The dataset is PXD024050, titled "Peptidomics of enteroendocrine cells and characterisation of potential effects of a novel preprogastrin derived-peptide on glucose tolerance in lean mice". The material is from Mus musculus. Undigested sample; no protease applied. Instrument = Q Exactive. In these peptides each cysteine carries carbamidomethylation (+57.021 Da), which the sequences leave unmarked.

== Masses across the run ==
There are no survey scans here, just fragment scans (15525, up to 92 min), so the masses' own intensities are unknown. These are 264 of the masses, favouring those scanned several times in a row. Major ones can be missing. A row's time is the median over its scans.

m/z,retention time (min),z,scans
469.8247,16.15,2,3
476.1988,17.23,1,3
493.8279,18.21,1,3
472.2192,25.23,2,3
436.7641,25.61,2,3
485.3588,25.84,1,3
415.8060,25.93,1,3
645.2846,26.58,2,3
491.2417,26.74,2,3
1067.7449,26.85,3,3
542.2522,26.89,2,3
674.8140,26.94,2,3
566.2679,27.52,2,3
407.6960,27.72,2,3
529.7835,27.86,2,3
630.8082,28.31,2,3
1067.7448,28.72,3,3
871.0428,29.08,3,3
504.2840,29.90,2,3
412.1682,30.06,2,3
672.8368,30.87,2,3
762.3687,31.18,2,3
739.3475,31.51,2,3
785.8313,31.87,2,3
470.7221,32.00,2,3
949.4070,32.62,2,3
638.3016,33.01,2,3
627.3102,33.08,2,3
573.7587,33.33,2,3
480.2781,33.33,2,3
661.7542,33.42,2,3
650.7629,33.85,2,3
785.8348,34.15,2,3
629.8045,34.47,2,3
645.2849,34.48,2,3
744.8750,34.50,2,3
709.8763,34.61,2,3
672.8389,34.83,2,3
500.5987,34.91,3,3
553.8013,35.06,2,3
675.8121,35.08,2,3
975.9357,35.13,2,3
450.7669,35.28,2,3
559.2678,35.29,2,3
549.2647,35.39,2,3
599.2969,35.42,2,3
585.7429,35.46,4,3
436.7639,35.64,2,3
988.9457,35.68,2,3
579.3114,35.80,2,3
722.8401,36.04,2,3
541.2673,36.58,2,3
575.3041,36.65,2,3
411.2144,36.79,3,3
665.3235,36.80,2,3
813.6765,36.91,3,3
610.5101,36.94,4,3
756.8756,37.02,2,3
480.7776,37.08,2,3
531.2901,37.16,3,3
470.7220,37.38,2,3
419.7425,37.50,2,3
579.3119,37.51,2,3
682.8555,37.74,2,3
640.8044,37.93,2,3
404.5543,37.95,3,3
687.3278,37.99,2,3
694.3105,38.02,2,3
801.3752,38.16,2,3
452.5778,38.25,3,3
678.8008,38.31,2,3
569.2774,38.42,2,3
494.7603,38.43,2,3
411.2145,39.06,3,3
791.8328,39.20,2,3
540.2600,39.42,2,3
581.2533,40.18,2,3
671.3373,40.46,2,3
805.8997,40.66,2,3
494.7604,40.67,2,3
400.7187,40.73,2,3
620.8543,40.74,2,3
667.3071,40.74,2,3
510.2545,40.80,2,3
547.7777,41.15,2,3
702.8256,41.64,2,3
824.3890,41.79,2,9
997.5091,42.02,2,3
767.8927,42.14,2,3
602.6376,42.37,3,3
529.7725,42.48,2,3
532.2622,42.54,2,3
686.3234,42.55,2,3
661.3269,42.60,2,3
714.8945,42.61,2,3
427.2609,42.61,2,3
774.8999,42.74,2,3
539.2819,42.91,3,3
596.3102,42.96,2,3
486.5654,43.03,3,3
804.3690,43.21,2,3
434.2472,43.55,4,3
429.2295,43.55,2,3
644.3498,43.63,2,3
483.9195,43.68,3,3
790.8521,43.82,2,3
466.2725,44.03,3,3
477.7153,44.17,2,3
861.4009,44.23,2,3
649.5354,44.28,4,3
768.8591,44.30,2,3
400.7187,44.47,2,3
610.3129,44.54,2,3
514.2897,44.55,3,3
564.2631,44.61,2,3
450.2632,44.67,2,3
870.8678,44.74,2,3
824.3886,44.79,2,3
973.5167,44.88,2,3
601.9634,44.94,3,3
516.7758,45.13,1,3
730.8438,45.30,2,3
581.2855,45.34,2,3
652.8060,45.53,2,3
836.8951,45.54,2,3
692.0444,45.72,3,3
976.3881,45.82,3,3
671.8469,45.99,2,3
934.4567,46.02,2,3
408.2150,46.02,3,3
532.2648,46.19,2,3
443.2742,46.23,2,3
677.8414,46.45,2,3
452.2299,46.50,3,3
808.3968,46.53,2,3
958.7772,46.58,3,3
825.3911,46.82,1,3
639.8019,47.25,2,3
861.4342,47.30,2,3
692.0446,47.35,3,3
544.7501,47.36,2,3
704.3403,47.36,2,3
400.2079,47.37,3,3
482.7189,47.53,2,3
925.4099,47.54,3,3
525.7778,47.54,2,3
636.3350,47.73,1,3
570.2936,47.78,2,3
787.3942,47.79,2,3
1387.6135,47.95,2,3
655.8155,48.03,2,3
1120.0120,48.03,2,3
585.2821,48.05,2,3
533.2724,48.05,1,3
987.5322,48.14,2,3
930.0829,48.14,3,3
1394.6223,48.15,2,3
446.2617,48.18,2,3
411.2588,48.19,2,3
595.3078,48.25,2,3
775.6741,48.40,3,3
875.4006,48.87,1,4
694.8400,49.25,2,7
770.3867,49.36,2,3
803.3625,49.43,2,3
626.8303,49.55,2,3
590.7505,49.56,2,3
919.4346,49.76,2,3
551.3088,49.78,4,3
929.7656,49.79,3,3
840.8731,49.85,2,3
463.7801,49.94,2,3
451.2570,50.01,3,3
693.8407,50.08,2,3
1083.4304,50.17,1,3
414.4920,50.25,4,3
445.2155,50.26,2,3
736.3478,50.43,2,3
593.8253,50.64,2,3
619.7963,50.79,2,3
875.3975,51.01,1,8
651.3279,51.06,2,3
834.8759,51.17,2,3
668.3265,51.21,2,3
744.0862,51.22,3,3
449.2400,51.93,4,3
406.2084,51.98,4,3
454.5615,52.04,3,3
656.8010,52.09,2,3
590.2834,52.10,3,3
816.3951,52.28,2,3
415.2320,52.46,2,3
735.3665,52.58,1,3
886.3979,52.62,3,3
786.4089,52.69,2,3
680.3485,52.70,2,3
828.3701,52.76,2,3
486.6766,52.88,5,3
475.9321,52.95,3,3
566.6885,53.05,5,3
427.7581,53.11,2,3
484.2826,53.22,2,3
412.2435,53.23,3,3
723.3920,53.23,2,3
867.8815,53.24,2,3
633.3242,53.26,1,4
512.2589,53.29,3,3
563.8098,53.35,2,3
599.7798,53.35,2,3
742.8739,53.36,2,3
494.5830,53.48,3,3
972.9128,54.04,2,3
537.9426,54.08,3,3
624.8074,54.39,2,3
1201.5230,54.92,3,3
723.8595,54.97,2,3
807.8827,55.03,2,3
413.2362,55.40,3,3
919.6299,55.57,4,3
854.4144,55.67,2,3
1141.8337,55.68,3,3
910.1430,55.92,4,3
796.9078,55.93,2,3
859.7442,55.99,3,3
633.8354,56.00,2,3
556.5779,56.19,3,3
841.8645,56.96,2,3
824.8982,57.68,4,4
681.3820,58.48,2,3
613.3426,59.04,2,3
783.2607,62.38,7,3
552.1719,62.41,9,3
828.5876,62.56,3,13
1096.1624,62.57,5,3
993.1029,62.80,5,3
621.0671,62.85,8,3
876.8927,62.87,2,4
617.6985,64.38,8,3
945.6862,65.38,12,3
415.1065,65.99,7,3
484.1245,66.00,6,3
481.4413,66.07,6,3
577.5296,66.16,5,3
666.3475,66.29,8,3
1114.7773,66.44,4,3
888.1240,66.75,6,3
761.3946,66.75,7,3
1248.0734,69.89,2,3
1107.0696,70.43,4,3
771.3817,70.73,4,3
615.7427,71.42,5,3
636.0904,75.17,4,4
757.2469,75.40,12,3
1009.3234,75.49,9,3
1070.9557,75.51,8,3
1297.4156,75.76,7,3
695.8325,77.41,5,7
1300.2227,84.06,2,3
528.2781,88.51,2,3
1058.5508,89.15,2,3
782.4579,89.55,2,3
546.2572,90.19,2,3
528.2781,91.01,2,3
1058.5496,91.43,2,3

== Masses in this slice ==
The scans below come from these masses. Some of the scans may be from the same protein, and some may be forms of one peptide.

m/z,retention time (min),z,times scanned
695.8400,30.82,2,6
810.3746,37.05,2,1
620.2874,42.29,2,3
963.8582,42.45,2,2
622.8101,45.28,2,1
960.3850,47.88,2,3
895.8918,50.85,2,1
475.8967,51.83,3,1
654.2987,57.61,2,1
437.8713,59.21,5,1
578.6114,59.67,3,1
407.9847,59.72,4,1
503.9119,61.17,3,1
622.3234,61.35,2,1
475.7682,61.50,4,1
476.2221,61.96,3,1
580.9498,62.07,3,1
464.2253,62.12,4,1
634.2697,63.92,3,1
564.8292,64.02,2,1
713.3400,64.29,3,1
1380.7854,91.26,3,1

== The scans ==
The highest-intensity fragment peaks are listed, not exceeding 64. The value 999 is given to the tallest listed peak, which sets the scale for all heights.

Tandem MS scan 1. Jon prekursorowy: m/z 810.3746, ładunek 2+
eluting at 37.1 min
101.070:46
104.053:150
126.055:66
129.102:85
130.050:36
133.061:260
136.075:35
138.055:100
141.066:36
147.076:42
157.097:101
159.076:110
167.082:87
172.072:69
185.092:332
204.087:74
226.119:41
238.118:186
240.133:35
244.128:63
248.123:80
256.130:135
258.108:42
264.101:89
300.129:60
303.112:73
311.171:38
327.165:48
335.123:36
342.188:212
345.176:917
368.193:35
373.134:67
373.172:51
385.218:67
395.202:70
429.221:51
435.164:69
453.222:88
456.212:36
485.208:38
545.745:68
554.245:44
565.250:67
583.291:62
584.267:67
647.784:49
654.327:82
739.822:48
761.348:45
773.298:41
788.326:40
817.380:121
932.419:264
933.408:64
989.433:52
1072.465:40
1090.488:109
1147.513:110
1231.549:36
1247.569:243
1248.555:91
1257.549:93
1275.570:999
Proposed peptides:
#1 RGQPGSAYDGTGQPSAA (99%)
From: RNA-binding protein 14 (Rbm14, Q8C2Q3)
Matched peaks: {"imm(Q)": 101.070, "imm(Y)": 136.075, "internal SA-H2O": 141.066, "internal PS-CO": 157.097, "internal SA": 159.076, "internal PS-H2O": 167.082, "internal PS": 185.092, "internal QP": 226.119, "internal PSA-H2O": 238.118, "y3": 248.123, "internal PSA": 256.130, "y4-H2O": 327.165, "b3": 342.188, "y4": 345.176, "y5-NH3": 456.212, "b11++": 545.745, "b12-H2O++": 565.250, "b6": 583.291, "b7": 654.327, "b8": 817.380, "b9": 932.419, "b10": 989.433, "b11-H2O": 1072.465, "b11": 1090.488, "b12": 1147.513, "a13": 1247.569, "b13-H2O": 1257.549, "b13": 1275.570}

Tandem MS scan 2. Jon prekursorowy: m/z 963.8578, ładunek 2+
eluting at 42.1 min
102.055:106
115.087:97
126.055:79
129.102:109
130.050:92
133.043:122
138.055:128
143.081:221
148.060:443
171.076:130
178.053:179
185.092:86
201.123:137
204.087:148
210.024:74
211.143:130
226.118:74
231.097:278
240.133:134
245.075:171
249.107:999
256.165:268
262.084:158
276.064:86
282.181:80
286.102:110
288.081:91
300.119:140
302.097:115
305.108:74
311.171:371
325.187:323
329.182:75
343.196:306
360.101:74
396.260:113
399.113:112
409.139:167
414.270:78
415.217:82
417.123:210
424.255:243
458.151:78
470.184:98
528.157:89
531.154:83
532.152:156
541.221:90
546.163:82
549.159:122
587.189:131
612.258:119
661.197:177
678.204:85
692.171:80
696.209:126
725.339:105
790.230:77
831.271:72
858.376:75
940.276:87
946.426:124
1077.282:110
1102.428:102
Proposed peptides:
#1 AALSVDGEDEDEGDDCTE (99%)
From: Eukaryotic translation initiation factor 4B (Eif4b, Q8BGD9)
Matched peaks: {"imm(E)": 102.055, "a2": 115.087, "y1-H2O": 130.050, "imm(C(cam))": 133.043, "b2": 143.081, "y1": 148.060, "internal LS": 201.123, "y2-H2O": 231.097, "internal ED": 245.075, "y2": 249.107, "b3": 256.165, "internal CT": 262.084, "internal DC": 276.064, "internal GDD": 288.081, "internal DGE": 302.097, "b4-H2O": 325.187, "b4": 343.196, "internal DED": 360.101, "y3": 409.139, "internal LSVD": 415.217, "internal DGED": 417.123, "b5-H2O": 424.255, "y6-H2O": 678.204, "y6": 696.209, "b8-H2O": 725.339, "b9": 858.376, "y8": 940.276}

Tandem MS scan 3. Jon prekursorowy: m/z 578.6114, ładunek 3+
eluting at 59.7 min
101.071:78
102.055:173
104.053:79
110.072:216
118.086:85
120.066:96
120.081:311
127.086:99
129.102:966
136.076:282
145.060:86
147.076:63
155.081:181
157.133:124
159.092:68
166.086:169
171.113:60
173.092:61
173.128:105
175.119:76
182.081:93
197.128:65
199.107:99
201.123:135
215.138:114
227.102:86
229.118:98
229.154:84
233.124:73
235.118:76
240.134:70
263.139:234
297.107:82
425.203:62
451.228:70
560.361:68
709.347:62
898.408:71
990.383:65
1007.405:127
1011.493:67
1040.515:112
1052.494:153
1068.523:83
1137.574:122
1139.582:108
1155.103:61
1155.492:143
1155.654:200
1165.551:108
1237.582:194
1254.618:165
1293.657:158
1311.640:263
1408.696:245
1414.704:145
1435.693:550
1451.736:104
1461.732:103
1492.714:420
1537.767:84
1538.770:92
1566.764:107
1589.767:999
Proposed peptides:
#1 GSPGPTWDRGANLKDY (90%)
From: ATP-dependent RNA helicase A (Dhx9, O70133)
Matched peaks: {"imm(Y)": 136.076, "b2": 145.060, "imm(W)": 159.092, "y1": 182.081, "y2": 297.107, "y3": 425.203, "y12-H2O++": 709.347, "y10": 1237.582, "y12": 1435.693, "y13": 1492.714, "y14": 1589.767}

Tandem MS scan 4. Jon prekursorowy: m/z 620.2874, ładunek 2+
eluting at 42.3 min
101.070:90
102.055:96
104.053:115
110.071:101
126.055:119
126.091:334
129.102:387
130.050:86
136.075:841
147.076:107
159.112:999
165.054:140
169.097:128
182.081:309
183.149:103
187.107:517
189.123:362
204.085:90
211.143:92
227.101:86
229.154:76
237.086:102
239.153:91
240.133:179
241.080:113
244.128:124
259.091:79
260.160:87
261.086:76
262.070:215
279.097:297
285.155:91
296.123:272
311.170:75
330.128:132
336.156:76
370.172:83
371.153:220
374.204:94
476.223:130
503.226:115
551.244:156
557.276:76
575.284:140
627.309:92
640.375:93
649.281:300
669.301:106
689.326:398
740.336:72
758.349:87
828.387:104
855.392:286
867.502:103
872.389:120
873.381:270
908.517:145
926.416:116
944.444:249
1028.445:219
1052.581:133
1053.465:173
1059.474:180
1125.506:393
Proposed peptides:
#1 SVMKENPSANY (99%)
From: Sulfotransferase 1 family member D1 (Sult1d1, Q3UZZ6)
Matched peaks: {"imm(E)": 102.055, "imm(M)": 104.053, "imm(Y)": 136.075, "a2": 159.112, "b2-H2O": 169.097, "y1": 182.081, "b2": 187.107, "y2-NH3": 279.097, "y2": 296.123, "internal NPSA": 370.172, "internal MKEN": 503.226, "y5": 551.244, "b5-H2O": 557.276, "b5": 575.284, "b6": 689.326, "b8-H2O": 855.392, "b9": 944.444, "y9": 1053.465}

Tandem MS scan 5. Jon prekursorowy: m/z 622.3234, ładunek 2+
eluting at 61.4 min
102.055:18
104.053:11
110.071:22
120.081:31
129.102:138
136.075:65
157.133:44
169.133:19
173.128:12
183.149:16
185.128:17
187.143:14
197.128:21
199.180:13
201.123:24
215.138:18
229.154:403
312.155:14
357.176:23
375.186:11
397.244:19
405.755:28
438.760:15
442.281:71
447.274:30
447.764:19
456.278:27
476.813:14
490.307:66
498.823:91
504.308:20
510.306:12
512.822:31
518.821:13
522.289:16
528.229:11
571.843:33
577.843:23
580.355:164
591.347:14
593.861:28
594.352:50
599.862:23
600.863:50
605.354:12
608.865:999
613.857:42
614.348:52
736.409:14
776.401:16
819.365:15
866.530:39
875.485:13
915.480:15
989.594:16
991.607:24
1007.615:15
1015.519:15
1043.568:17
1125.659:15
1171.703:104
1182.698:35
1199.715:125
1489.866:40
Proposed peptides: no peptide assigned

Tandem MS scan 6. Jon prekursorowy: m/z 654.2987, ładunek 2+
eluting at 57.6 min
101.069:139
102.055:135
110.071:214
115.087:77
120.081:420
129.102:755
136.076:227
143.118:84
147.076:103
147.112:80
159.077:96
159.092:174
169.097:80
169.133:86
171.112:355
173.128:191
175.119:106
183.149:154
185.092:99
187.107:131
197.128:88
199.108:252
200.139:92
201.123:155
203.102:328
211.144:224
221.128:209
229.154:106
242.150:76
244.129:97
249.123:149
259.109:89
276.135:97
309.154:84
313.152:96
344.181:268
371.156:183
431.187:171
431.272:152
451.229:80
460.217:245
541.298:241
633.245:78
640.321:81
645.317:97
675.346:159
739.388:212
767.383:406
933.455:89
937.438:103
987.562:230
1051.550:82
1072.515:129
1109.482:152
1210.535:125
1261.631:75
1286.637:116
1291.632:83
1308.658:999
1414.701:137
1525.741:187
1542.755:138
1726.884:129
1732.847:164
Proposed peptides:
#1 PTGDFDSKPSWA (99%)
From: Eukaryotic translation initiation factor 3 subunit G (Eif3g, Q9Z1D1)
Matched peaks: {"imm(F)": 120.081, "imm(W)": 159.092, "a2": 171.112, "b2": 199.108, "y2": 276.135, "b4": 371.156, "y4": 460.217, "b6": 633.245, "y6": 675.346, "y8": 937.438, "y10": 1109.482, "y11": 1210.535}

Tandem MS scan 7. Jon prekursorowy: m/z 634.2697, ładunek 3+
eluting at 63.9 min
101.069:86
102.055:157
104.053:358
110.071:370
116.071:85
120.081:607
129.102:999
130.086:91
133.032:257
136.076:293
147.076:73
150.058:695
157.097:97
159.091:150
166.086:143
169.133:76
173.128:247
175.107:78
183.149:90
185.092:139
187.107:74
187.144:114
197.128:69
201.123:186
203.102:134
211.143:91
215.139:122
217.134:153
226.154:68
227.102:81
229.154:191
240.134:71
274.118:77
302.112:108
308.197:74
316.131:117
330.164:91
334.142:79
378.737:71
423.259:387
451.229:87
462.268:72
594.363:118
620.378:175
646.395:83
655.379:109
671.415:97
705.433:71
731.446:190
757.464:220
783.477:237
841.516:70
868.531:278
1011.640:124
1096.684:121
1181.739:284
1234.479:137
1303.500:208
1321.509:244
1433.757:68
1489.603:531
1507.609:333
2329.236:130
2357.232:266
Proposed peptides:
#1 TTMMKEEMDHSVSPFM (90%)
From: Sulfotransferase 1 family member D1 (Sult1d1, Q3UZZ6)
Matched peaks: {"imm(E)": 102.055, "imm(M)": 104.053, "imm(H)": 110.071, "imm(F)": 120.081, "y1": 150.058, "a2": 175.107, "b2-H2O": 185.092, "b2": 203.102, "b3-H2O": 316.131, "b3": 334.142, "b10": 1234.479, "b11-H2O": 1303.500, "b11": 1321.509, "b13-H2O": 1489.603, "b13": 1507.609}

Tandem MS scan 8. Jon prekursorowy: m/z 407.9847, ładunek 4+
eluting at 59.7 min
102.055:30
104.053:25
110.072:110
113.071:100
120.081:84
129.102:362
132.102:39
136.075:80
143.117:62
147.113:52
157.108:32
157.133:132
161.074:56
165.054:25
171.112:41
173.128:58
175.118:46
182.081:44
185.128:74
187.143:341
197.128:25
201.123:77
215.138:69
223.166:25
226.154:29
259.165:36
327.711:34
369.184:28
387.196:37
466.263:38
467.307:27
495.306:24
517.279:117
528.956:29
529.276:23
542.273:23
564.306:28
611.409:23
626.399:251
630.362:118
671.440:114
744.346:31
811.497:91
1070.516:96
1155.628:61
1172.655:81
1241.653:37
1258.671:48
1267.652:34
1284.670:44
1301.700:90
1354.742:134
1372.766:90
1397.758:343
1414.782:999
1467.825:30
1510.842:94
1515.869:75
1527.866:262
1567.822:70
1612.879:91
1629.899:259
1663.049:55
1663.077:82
Proposed peptides:
#1 TLLESEREARRLR (99%)
From: Small ribosomal subunit protein eS28 (Rps28, P62858)
Matched peaks: {"imm(E)": 102.055, "y1-H2O": 157.108, "y1": 175.118, "a2": 187.143, "b2-H2O": 197.128, "b2": 215.138, "y5-NH3++": 327.711, "y5": 671.440, "y9-NH3": 1155.628, "y9": 1172.655, "y10-NH3": 1284.670, "y10": 1301.700, "y11-NH3": 1397.758, "y11": 1414.782, "y12-NH3": 1510.842, "y12": 1527.866}

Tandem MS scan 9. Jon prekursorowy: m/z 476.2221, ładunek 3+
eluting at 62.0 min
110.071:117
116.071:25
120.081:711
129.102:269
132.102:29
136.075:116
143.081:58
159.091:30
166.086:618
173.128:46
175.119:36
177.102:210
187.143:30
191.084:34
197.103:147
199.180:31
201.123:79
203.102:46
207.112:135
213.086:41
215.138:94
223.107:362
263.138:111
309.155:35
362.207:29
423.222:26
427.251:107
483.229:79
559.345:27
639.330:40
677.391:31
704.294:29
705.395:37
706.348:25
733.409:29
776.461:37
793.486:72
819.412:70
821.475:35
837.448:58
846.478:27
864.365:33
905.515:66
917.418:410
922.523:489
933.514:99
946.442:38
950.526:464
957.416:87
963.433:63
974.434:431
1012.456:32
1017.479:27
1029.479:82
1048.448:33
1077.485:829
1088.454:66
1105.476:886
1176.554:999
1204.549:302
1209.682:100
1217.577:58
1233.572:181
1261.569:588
Proposed peptides:
#1 GRPGDRYDGMVGF (99%)
From: Heterogeneous nuclear ribonucleoprotein K (Hnrnpk, P61979)
Matched peaks: {"imm(F)": 120.081, "imm(Y)": 136.075, "y1": 166.086, "b2-NH3": 197.103, "y2": 223.107, "b5": 483.229, "b6": 639.330, "internal PGDRYD": 704.294, "b8": 917.418, "a9": 946.442, "b9-NH3": 957.416, "b9": 974.434, "a10": 1077.485, "b10-NH3": 1088.454, "b10": 1105.476, "a11": 1176.554, "b11": 1204.549, "a12": 1233.572, "b12": 1261.569}

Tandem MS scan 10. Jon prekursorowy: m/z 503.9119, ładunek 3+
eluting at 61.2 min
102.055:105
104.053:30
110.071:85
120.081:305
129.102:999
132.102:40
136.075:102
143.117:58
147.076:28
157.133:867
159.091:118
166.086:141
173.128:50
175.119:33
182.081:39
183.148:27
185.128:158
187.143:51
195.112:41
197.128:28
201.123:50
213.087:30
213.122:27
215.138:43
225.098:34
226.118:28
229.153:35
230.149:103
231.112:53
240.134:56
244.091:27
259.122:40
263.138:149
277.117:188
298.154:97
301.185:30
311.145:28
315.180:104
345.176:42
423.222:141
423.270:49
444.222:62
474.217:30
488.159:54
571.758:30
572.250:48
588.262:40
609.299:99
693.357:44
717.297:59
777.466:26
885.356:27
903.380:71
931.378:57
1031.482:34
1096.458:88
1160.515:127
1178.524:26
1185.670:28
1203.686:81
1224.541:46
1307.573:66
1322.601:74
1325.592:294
Proposed peptides:
#1 AITKDENEWKEF (99%)
From: Protein CDV3 (Cdv3, Q4VAA2)
Matched peaks: {"imm(E)": 102.055, "imm(F)": 120.081, "a2": 157.133, "imm(W)": 159.091, "y1": 166.086, "b2": 185.128, "internal IT-CO": 187.143, "internal IT-H2O": 197.128, "internal IT": 215.138, "internal TK": 230.149, "internal EN": 244.091, "y2-H2O": 277.117, "internal WK": 315.180, "internal TKD": 345.176, "y3": 423.222, "internal EWK": 444.222, "internal TKDE": 474.217, "internal DENE": 488.159, "y4": 609.299, "y8": 1096.458, "y9": 1224.541, "y10-H2O": 1307.573, "y10": 1325.592}

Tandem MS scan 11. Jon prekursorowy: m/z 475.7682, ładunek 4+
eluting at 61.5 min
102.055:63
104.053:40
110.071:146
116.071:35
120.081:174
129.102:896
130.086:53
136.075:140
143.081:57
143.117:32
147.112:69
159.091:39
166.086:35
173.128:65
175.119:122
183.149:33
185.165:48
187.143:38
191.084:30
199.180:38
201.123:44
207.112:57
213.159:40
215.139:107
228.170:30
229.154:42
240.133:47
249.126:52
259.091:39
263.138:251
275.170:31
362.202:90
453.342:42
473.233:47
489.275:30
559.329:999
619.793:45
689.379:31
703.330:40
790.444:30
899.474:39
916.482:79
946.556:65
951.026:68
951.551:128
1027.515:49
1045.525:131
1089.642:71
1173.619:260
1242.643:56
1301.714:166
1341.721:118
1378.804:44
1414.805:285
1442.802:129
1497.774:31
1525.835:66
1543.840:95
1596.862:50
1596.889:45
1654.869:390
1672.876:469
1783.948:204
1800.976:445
Proposed peptides:
#1 VKEEIKKELEDLRDR (99%)
From: Apolipoprotein A-IV (Apoa4, P06728)
Matched peaks: {"imm(E)": 102.055, "y1": 175.119, "b2": 228.170, "internal EE": 259.091, "y4": 559.329, "y7": 916.482, "y8-H2O": 1027.515, "y8": 1045.525, "y9": 1173.619, "y10": 1301.714, "b11": 1341.721, "y11": 1414.805, "y12-H2O": 1525.835, "y12": 1543.840, "y13-H2O": 1654.869, "y13": 1672.876, "y14-NH3": 1783.948, "y14": 1800.976}

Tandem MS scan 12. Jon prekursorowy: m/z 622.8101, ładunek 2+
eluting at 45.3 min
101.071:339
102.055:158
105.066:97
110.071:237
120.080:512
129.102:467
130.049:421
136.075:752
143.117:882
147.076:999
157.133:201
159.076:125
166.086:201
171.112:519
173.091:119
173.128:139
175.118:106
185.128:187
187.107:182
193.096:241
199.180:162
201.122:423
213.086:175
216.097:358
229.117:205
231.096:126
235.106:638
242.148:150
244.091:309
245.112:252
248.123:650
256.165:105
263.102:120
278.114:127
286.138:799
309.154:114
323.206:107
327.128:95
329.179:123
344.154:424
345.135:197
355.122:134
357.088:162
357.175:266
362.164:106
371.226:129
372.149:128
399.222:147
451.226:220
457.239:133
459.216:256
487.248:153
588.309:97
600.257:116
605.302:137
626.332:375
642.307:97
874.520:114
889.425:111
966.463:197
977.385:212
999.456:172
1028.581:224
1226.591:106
Proposed peptides:
#1 AVDLQDQINTQ (99%)
From: Apolipoprotein A-IV (Apoa4, P06728)
Matched peaks: {"imm(Q)": 101.071, "y1-NH3": 130.049, "a2": 143.117, "y1": 147.076, "b2": 171.112, "y2-NH3": 231.096, "y2": 248.123, "b3": 286.138, "internal INT": 329.179, "y3-H2O": 344.154, "y3-NH3": 345.135, "internal DLQ": 357.175, "y3": 362.164, "a4": 371.226, "internal QDQ": 372.149, "b4": 399.222, "y4-H2O": 457.239, "b6": 642.307}

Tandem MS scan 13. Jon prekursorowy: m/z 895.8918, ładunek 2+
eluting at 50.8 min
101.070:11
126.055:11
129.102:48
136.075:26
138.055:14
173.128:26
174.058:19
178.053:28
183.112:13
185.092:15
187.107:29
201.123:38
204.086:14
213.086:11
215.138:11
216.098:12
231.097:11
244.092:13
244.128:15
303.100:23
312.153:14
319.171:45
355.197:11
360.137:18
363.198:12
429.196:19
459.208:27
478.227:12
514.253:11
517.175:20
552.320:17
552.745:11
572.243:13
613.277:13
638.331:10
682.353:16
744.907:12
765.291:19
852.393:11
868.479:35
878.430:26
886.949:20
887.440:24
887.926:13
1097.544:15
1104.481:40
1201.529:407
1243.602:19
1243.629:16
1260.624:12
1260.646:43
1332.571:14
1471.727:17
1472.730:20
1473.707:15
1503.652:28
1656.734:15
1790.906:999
Proposed peptides:
#1 VTEEMPPLEGDDDTSR (90%)
From: Heat shock protein HSP 90-alpha (Hsp90aa1, P07901)
Matched peaks: {"a2": 173.128, "b2-H2O": 183.112, "b2": 201.123, "b3-H2O": 312.153, "internal TEE": 360.137, "y3": 363.198, "b4": 459.208, "y4": 478.227, "y10++": 552.745, "b5-H2O": 572.243, "y7": 765.291, "y10": 1104.481, "y11": 1201.529, "y12": 1332.571}

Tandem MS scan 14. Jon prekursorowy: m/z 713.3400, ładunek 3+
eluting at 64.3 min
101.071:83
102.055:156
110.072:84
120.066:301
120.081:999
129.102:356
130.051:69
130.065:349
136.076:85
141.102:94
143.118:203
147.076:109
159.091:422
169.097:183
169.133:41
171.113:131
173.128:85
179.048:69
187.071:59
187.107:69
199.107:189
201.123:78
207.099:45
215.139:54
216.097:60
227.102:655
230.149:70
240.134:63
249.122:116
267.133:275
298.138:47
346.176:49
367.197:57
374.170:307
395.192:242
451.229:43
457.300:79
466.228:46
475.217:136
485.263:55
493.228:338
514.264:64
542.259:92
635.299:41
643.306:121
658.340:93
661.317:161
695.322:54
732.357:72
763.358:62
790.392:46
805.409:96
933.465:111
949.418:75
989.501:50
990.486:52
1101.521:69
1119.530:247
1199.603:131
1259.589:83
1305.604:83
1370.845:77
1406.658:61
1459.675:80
Proposed peptides:
#1 AVTKEEFQGEWTAPAPEFT (99%)
From: Small ribosomal subunit protein uS2 (Rpsa, P14206)
Matched peaks: {"imm(Q)": 101.071, "y1-H2O": 102.055, "y1": 120.066, "imm(F)": 120.081, "internal AP-CO": 141.102, "a2": 143.118, "imm(W)": 159.091, "internal AP": 169.097, "b2": 171.113, "internal VT-CO": 173.128, "internal GE": 187.071, "internal PE-CO": 199.107, "internal VT": 201.123, "internal PE": 227.102, "internal TK": 230.149, "internal APA": 240.134, "y2-H2O": 249.122, "y2": 267.133, "internal APE": 298.138, "internal PEF": 374.170, "internal PAPE": 395.192, "y4-H2O": 475.217, "y4": 493.228, "internal PAPEF": 542.259, "y6-H2O": 643.306, "b6": 658.340, "y6": 661.317, "b12-NH3++": 695.322, "y7": 732.357, "b7": 805.409, "b8": 933.465, "b9": 990.486, "b10-H2O": 1101.521, "b10": 1119.530, "b11": 1305.604, "b12": 1406.658, "b13-H2O": 1459.675}

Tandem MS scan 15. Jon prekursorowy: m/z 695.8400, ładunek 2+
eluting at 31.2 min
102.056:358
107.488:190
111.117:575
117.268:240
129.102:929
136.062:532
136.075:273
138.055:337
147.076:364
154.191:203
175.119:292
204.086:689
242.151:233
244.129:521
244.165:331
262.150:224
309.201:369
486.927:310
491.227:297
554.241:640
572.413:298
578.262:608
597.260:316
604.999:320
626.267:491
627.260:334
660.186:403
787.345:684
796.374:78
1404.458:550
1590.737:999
Proposed peptides: unknown

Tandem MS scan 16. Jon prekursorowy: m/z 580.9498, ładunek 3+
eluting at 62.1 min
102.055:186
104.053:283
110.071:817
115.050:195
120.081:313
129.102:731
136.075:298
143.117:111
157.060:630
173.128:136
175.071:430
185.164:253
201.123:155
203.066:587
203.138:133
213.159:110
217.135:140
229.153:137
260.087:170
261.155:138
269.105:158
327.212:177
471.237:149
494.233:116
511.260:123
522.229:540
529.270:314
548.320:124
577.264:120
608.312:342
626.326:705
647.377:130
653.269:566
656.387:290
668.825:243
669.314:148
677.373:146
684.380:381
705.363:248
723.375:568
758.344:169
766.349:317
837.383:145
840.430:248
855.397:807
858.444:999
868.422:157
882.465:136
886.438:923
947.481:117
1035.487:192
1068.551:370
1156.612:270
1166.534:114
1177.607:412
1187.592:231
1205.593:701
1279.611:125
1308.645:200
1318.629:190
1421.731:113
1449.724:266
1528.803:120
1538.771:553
Proposed peptides:
#1 SDGLRPPYPTADHMLA (99%)
From: Junction plakoglobin (Jup, Q02257)
Matched peaks: {"imm(M)": 104.053, "imm(H)": 110.071, "imm(Y)": 136.075, "a2": 175.071, "b2": 203.066, "y2": 203.138, "b3": 260.087, "internal HM": 269.105, "internal GLR": 327.212, "y4": 471.237, "b5-H2O": 511.260, "internal PTADH": 522.229, "b5": 529.270, "b6-H2O": 608.312, "b6": 626.326, "internal PTADHM": 653.269, "b7-H2O": 705.363, "b7": 723.375, "y7": 758.344, "y8-H2O": 837.383, "y8": 855.397, "a8": 858.444, "b8-H2O": 868.422, "b8": 886.438, "y14": 1538.771}

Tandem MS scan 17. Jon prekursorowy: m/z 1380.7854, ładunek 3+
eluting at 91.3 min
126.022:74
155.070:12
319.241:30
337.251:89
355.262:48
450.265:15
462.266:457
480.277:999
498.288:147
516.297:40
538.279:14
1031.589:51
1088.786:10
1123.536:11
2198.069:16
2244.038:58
Proposed peptides: no reliable match

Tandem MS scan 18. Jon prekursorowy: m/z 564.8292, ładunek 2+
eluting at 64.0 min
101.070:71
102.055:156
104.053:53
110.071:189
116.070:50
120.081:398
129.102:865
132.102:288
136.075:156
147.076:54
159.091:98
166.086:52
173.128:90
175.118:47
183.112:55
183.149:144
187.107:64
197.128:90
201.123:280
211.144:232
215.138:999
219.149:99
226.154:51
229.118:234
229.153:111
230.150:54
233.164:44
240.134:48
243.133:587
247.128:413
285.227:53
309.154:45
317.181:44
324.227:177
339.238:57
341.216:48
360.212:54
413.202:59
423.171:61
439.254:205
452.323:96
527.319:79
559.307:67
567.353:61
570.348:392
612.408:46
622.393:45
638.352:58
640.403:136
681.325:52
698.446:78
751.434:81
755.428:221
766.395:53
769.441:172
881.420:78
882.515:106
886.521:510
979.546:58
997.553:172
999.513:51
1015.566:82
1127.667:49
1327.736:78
Proposed peptides:
#1 LESTKPIIDL (99%)
From: UMP-CMP kinase (Cmpk1, Q9DBP5)
Matched peaks: {"imm(E)": 102.055, "y1": 132.102, "internal PI-CO": 183.149, "internal PI": 211.144, "a2": 215.138, "internal KP": 226.154, "y2-H2O": 229.118, "internal TK": 230.150, "b2": 243.133, "y2": 247.128, "internal STK": 317.181, "internal PII": 324.227, "internal KPI": 339.238, "y3": 360.212, "b4-H2O": 413.202, "internal PIID": 439.254, "internal KPII": 452.323, "b5": 559.307, "y5": 570.348, "b6-H2O": 638.352, "y6": 698.446, "b7-H2O": 751.434, "b7": 769.441, "y8": 886.521, "b9-H2O": 979.546, "b9": 997.553, "y9": 1015.566}

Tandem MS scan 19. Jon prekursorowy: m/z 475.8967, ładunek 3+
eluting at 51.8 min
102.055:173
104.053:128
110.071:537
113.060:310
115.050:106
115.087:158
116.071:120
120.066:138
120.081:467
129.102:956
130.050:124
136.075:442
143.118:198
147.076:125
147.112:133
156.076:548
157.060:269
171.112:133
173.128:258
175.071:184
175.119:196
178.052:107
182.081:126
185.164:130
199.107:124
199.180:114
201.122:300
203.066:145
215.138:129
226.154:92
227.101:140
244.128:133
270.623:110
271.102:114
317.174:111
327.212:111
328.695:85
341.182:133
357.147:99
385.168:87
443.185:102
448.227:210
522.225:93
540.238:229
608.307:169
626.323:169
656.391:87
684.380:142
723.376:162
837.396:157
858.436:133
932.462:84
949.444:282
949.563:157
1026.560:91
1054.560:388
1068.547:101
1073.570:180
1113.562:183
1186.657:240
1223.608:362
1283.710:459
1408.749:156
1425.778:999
Against scan 16, this peptide measures about 315.16 Da lighter. Recurring here: that scan's b2, b6 and b7. Moved by the same mass: that scan's y4 to 156.076 (y1 here), y7 to 443.185 (y4 here), y8 to 540.238 (y5 here), y14 to 1223.608 (y11 here).
Proposed peptides:
#1 SDGLRPPYPTADH (99%)
From: Junction plakoglobin (Jup, Q02257)
Matched peaks: {"imm(H)": 110.071, "imm(Y)": 136.075, "y1": 156.076, "a2": 175.071, "b2": 203.066, "y5++": 270.623, "y2": 271.102, "internal GLR": 327.212, "internal PTAD": 385.168, "y4": 443.185, "y5-H2O": 522.225, "y5": 540.238, "b6-H2O": 608.307, "b6": 626.323, "b7": 723.376, "y11": 1223.608}

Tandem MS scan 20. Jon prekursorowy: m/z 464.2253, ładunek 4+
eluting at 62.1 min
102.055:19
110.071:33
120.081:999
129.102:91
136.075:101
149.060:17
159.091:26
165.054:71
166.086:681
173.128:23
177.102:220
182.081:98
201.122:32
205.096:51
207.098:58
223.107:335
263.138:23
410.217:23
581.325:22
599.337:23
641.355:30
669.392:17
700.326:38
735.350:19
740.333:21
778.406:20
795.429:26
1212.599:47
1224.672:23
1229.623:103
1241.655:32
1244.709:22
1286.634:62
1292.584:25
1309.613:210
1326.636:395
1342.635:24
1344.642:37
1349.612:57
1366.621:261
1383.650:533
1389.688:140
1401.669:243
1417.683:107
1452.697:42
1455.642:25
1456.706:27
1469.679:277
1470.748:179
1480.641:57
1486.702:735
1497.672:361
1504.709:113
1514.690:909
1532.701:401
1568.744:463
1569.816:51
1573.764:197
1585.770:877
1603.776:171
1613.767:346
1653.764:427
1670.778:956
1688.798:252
Compared with scan 9, the neutral mass is about 427.23 Da heavier. Shared peaks include that scan's y1 and y2. Moved by the same mass: scan 9's b8 to 1344.642 (b11 here), b9 to 1401.669 (b12 here), b10 to 1532.701 (b13 here), b12 to 1688.798 (b15 here).
Proposed peptides:
#1 DRRGRPGDRYDGMVGF (99%)
From: Heterogeneous nuclear ribonucleoprotein K (Hnrnpk, P61979)
Matched peaks: {"imm(F)": 120.081, "imm(Y)": 136.075, "y1": 166.086, "y2-H2O": 205.096, "y2": 223.107, "b5": 641.355, "b7-NH3": 778.406, "b7": 795.429, "b10-NH3": 1212.599, "b10": 1229.623, "b11-H2O": 1326.636, "b11": 1344.642, "b12-H2O": 1383.650, "b12": 1401.669, "a13": 1504.709, "b13-H2O": 1514.690, "b13": 1532.701, "b14-H2O": 1613.767, "b15-H2O": 1670.778, "b15": 1688.798}

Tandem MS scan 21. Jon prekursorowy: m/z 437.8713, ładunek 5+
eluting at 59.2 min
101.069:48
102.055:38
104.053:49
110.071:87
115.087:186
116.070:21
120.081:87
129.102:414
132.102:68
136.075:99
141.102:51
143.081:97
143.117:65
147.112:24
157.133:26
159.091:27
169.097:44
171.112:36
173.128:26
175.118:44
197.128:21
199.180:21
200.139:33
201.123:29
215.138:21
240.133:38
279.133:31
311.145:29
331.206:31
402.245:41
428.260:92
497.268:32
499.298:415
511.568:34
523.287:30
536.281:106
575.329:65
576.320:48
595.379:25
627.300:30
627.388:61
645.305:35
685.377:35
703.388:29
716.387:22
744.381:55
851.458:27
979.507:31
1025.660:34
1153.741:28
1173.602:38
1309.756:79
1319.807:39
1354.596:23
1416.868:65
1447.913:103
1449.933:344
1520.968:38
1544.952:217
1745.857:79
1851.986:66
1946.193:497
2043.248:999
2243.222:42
Proposed peptides:
#1 AAPPAEKAPAKKKAAKKPAGVR (99%)
From: Histone H1.2 (H1-2, P15864)
Matched peaks: {"imm(E)": 102.055, "a2": 115.087, "internal AP-CO": 141.102, "b2": 143.081, "internal AP": 169.097, "y1": 175.118, "internal KA": 200.139, "b3": 240.133, "y3": 331.206, "y4": 402.245, "internal PAEKA": 497.268, "y5": 499.298, "internal PPAEK": 523.287, "y6": 627.388, "y10": 1025.660, "y11": 1153.741, "y14": 1449.933, "y15": 1520.968, "y19": 1946.193, "y20": 2043.248}

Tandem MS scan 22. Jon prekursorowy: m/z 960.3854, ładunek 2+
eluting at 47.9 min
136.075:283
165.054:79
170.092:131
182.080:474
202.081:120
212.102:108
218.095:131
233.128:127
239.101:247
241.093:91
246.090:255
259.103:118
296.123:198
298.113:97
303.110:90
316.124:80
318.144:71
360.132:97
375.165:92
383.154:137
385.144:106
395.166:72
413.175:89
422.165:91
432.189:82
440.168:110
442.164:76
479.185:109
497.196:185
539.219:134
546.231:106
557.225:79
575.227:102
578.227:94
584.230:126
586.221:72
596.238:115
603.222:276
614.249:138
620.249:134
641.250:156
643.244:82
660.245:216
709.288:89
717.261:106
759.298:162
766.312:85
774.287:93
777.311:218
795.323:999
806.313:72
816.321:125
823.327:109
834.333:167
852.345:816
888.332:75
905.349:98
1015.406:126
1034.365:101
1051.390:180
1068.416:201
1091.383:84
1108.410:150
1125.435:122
Proposed peptides:
#1 NMGGPYGGGNYGPGGSGGSGGY (99%)
From: Heterogeneous nuclear ribonucleoproteins A2/B1 (Hnrnpa2b1, O88569)
Matched peaks: {"imm(Y)": 136.075, "y1": 182.080, "internal GGS": 202.081, "internal GGP": 212.102, "a2": 218.095, "y2": 239.101, "b2": 246.090, "internal GGSG": 259.103, "y3": 296.123, "b3": 303.110, "internal GPY": 318.144, "b4": 360.132, "internal GGPY": 375.165, "y4": 383.154, "internal PGGSGG": 413.175, "y5-H2O": 422.165, "internal NYGP": 432.189, "y6-H2O": 479.185, "y6": 497.196, "internal PYGGGN": 546.231, "y7": 584.230, "b6-NH3": 603.222, "b6": 620.249, "y8": 641.250, "b7-NH3": 660.245, "b8-NH3": 717.261, "b9-NH3": 774.287, "y10-H2O": 777.311, "y10": 795.323, "y11-H2O": 834.333, "y11": 852.345, "b10-NH3": 888.332, "b10": 905.349, "y12": 1015.406, "b11-NH3": 1051.390, "b11": 1068.416, "b12-NH3": 1108.410, "b12": 1125.435}

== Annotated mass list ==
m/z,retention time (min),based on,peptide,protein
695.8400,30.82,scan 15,no label,-
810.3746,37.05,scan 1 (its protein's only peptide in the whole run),RGQPGSAYDGTGQPSAA,Rbm14 (rests on one peptide)
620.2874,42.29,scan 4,SVMKENPSANY,Sult1d1
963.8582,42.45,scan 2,AALSVDGEDEDEGDDCTE,Eif4b
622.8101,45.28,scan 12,AVDLQDQINTQ,Apoa4
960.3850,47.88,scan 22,NMGGPYGGGNYGPGGSGGSGGY,Hnrnpa2b1
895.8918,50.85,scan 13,VTEEMPPLEGDDDTSR,Hsp90aa1
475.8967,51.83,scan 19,SDGLRPPYPTADH,Jup
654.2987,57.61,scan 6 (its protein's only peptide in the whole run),PTGDFDSKPSWA,Eif3g (rests on one peptide)
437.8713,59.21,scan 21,AAPPAEKAPAKKKAAKKPAGVR,H1-2
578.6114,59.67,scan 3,GSPGPTWDRGANLKDY,Dhx9
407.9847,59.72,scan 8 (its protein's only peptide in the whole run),TLLESEREARRLR,Rps28 (rests on one peptide)
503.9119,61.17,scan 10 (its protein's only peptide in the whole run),AITKDENEWKEF,Cdv3 (rests on one peptide)
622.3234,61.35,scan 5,no label,-
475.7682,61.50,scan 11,VKEEIKKELEDLRDR,Apoa4
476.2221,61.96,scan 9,GRPGDRYDGMVGF,Hnrnpk
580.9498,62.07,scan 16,SDGLRPPYPTADHMLA,Jup
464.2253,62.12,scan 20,DRRGRPGDRYDGMVGF,Hnrnpk
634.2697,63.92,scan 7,TTMMKEEMDHSVSPFM,Sult1d1
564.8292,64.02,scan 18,LESTKPIIDL,Cmpk1
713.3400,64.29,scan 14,AVTKEEFQGEWTAPAPEFT,Rpsa
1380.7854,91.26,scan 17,no label,-

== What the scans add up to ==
- Scans 4 and 7: 2 peptides of Sulfotransferase 1 family member D1 (Sult1d1, Q3UZZ6). These scans cover residues 230-256 of its 295 residues.
- Scans 9 and 20: 2 peptides of Heterogeneous nuclear ribonucleoprotein K (Hnrnpk, P61979). These scans cover residues 324-339 of its 463 residues.
- Scans 11 and 12: 2 peptides of Apolipoprotein A-IV (Apoa4, P06728). These scans cover residues 98-112 and 139-149 of its 395 residues.
- Scans 16 and 19: 2 peptides of Junction plakoglobin (Jup, Q02257). These scans cover residues 730-745 of its 745 residues.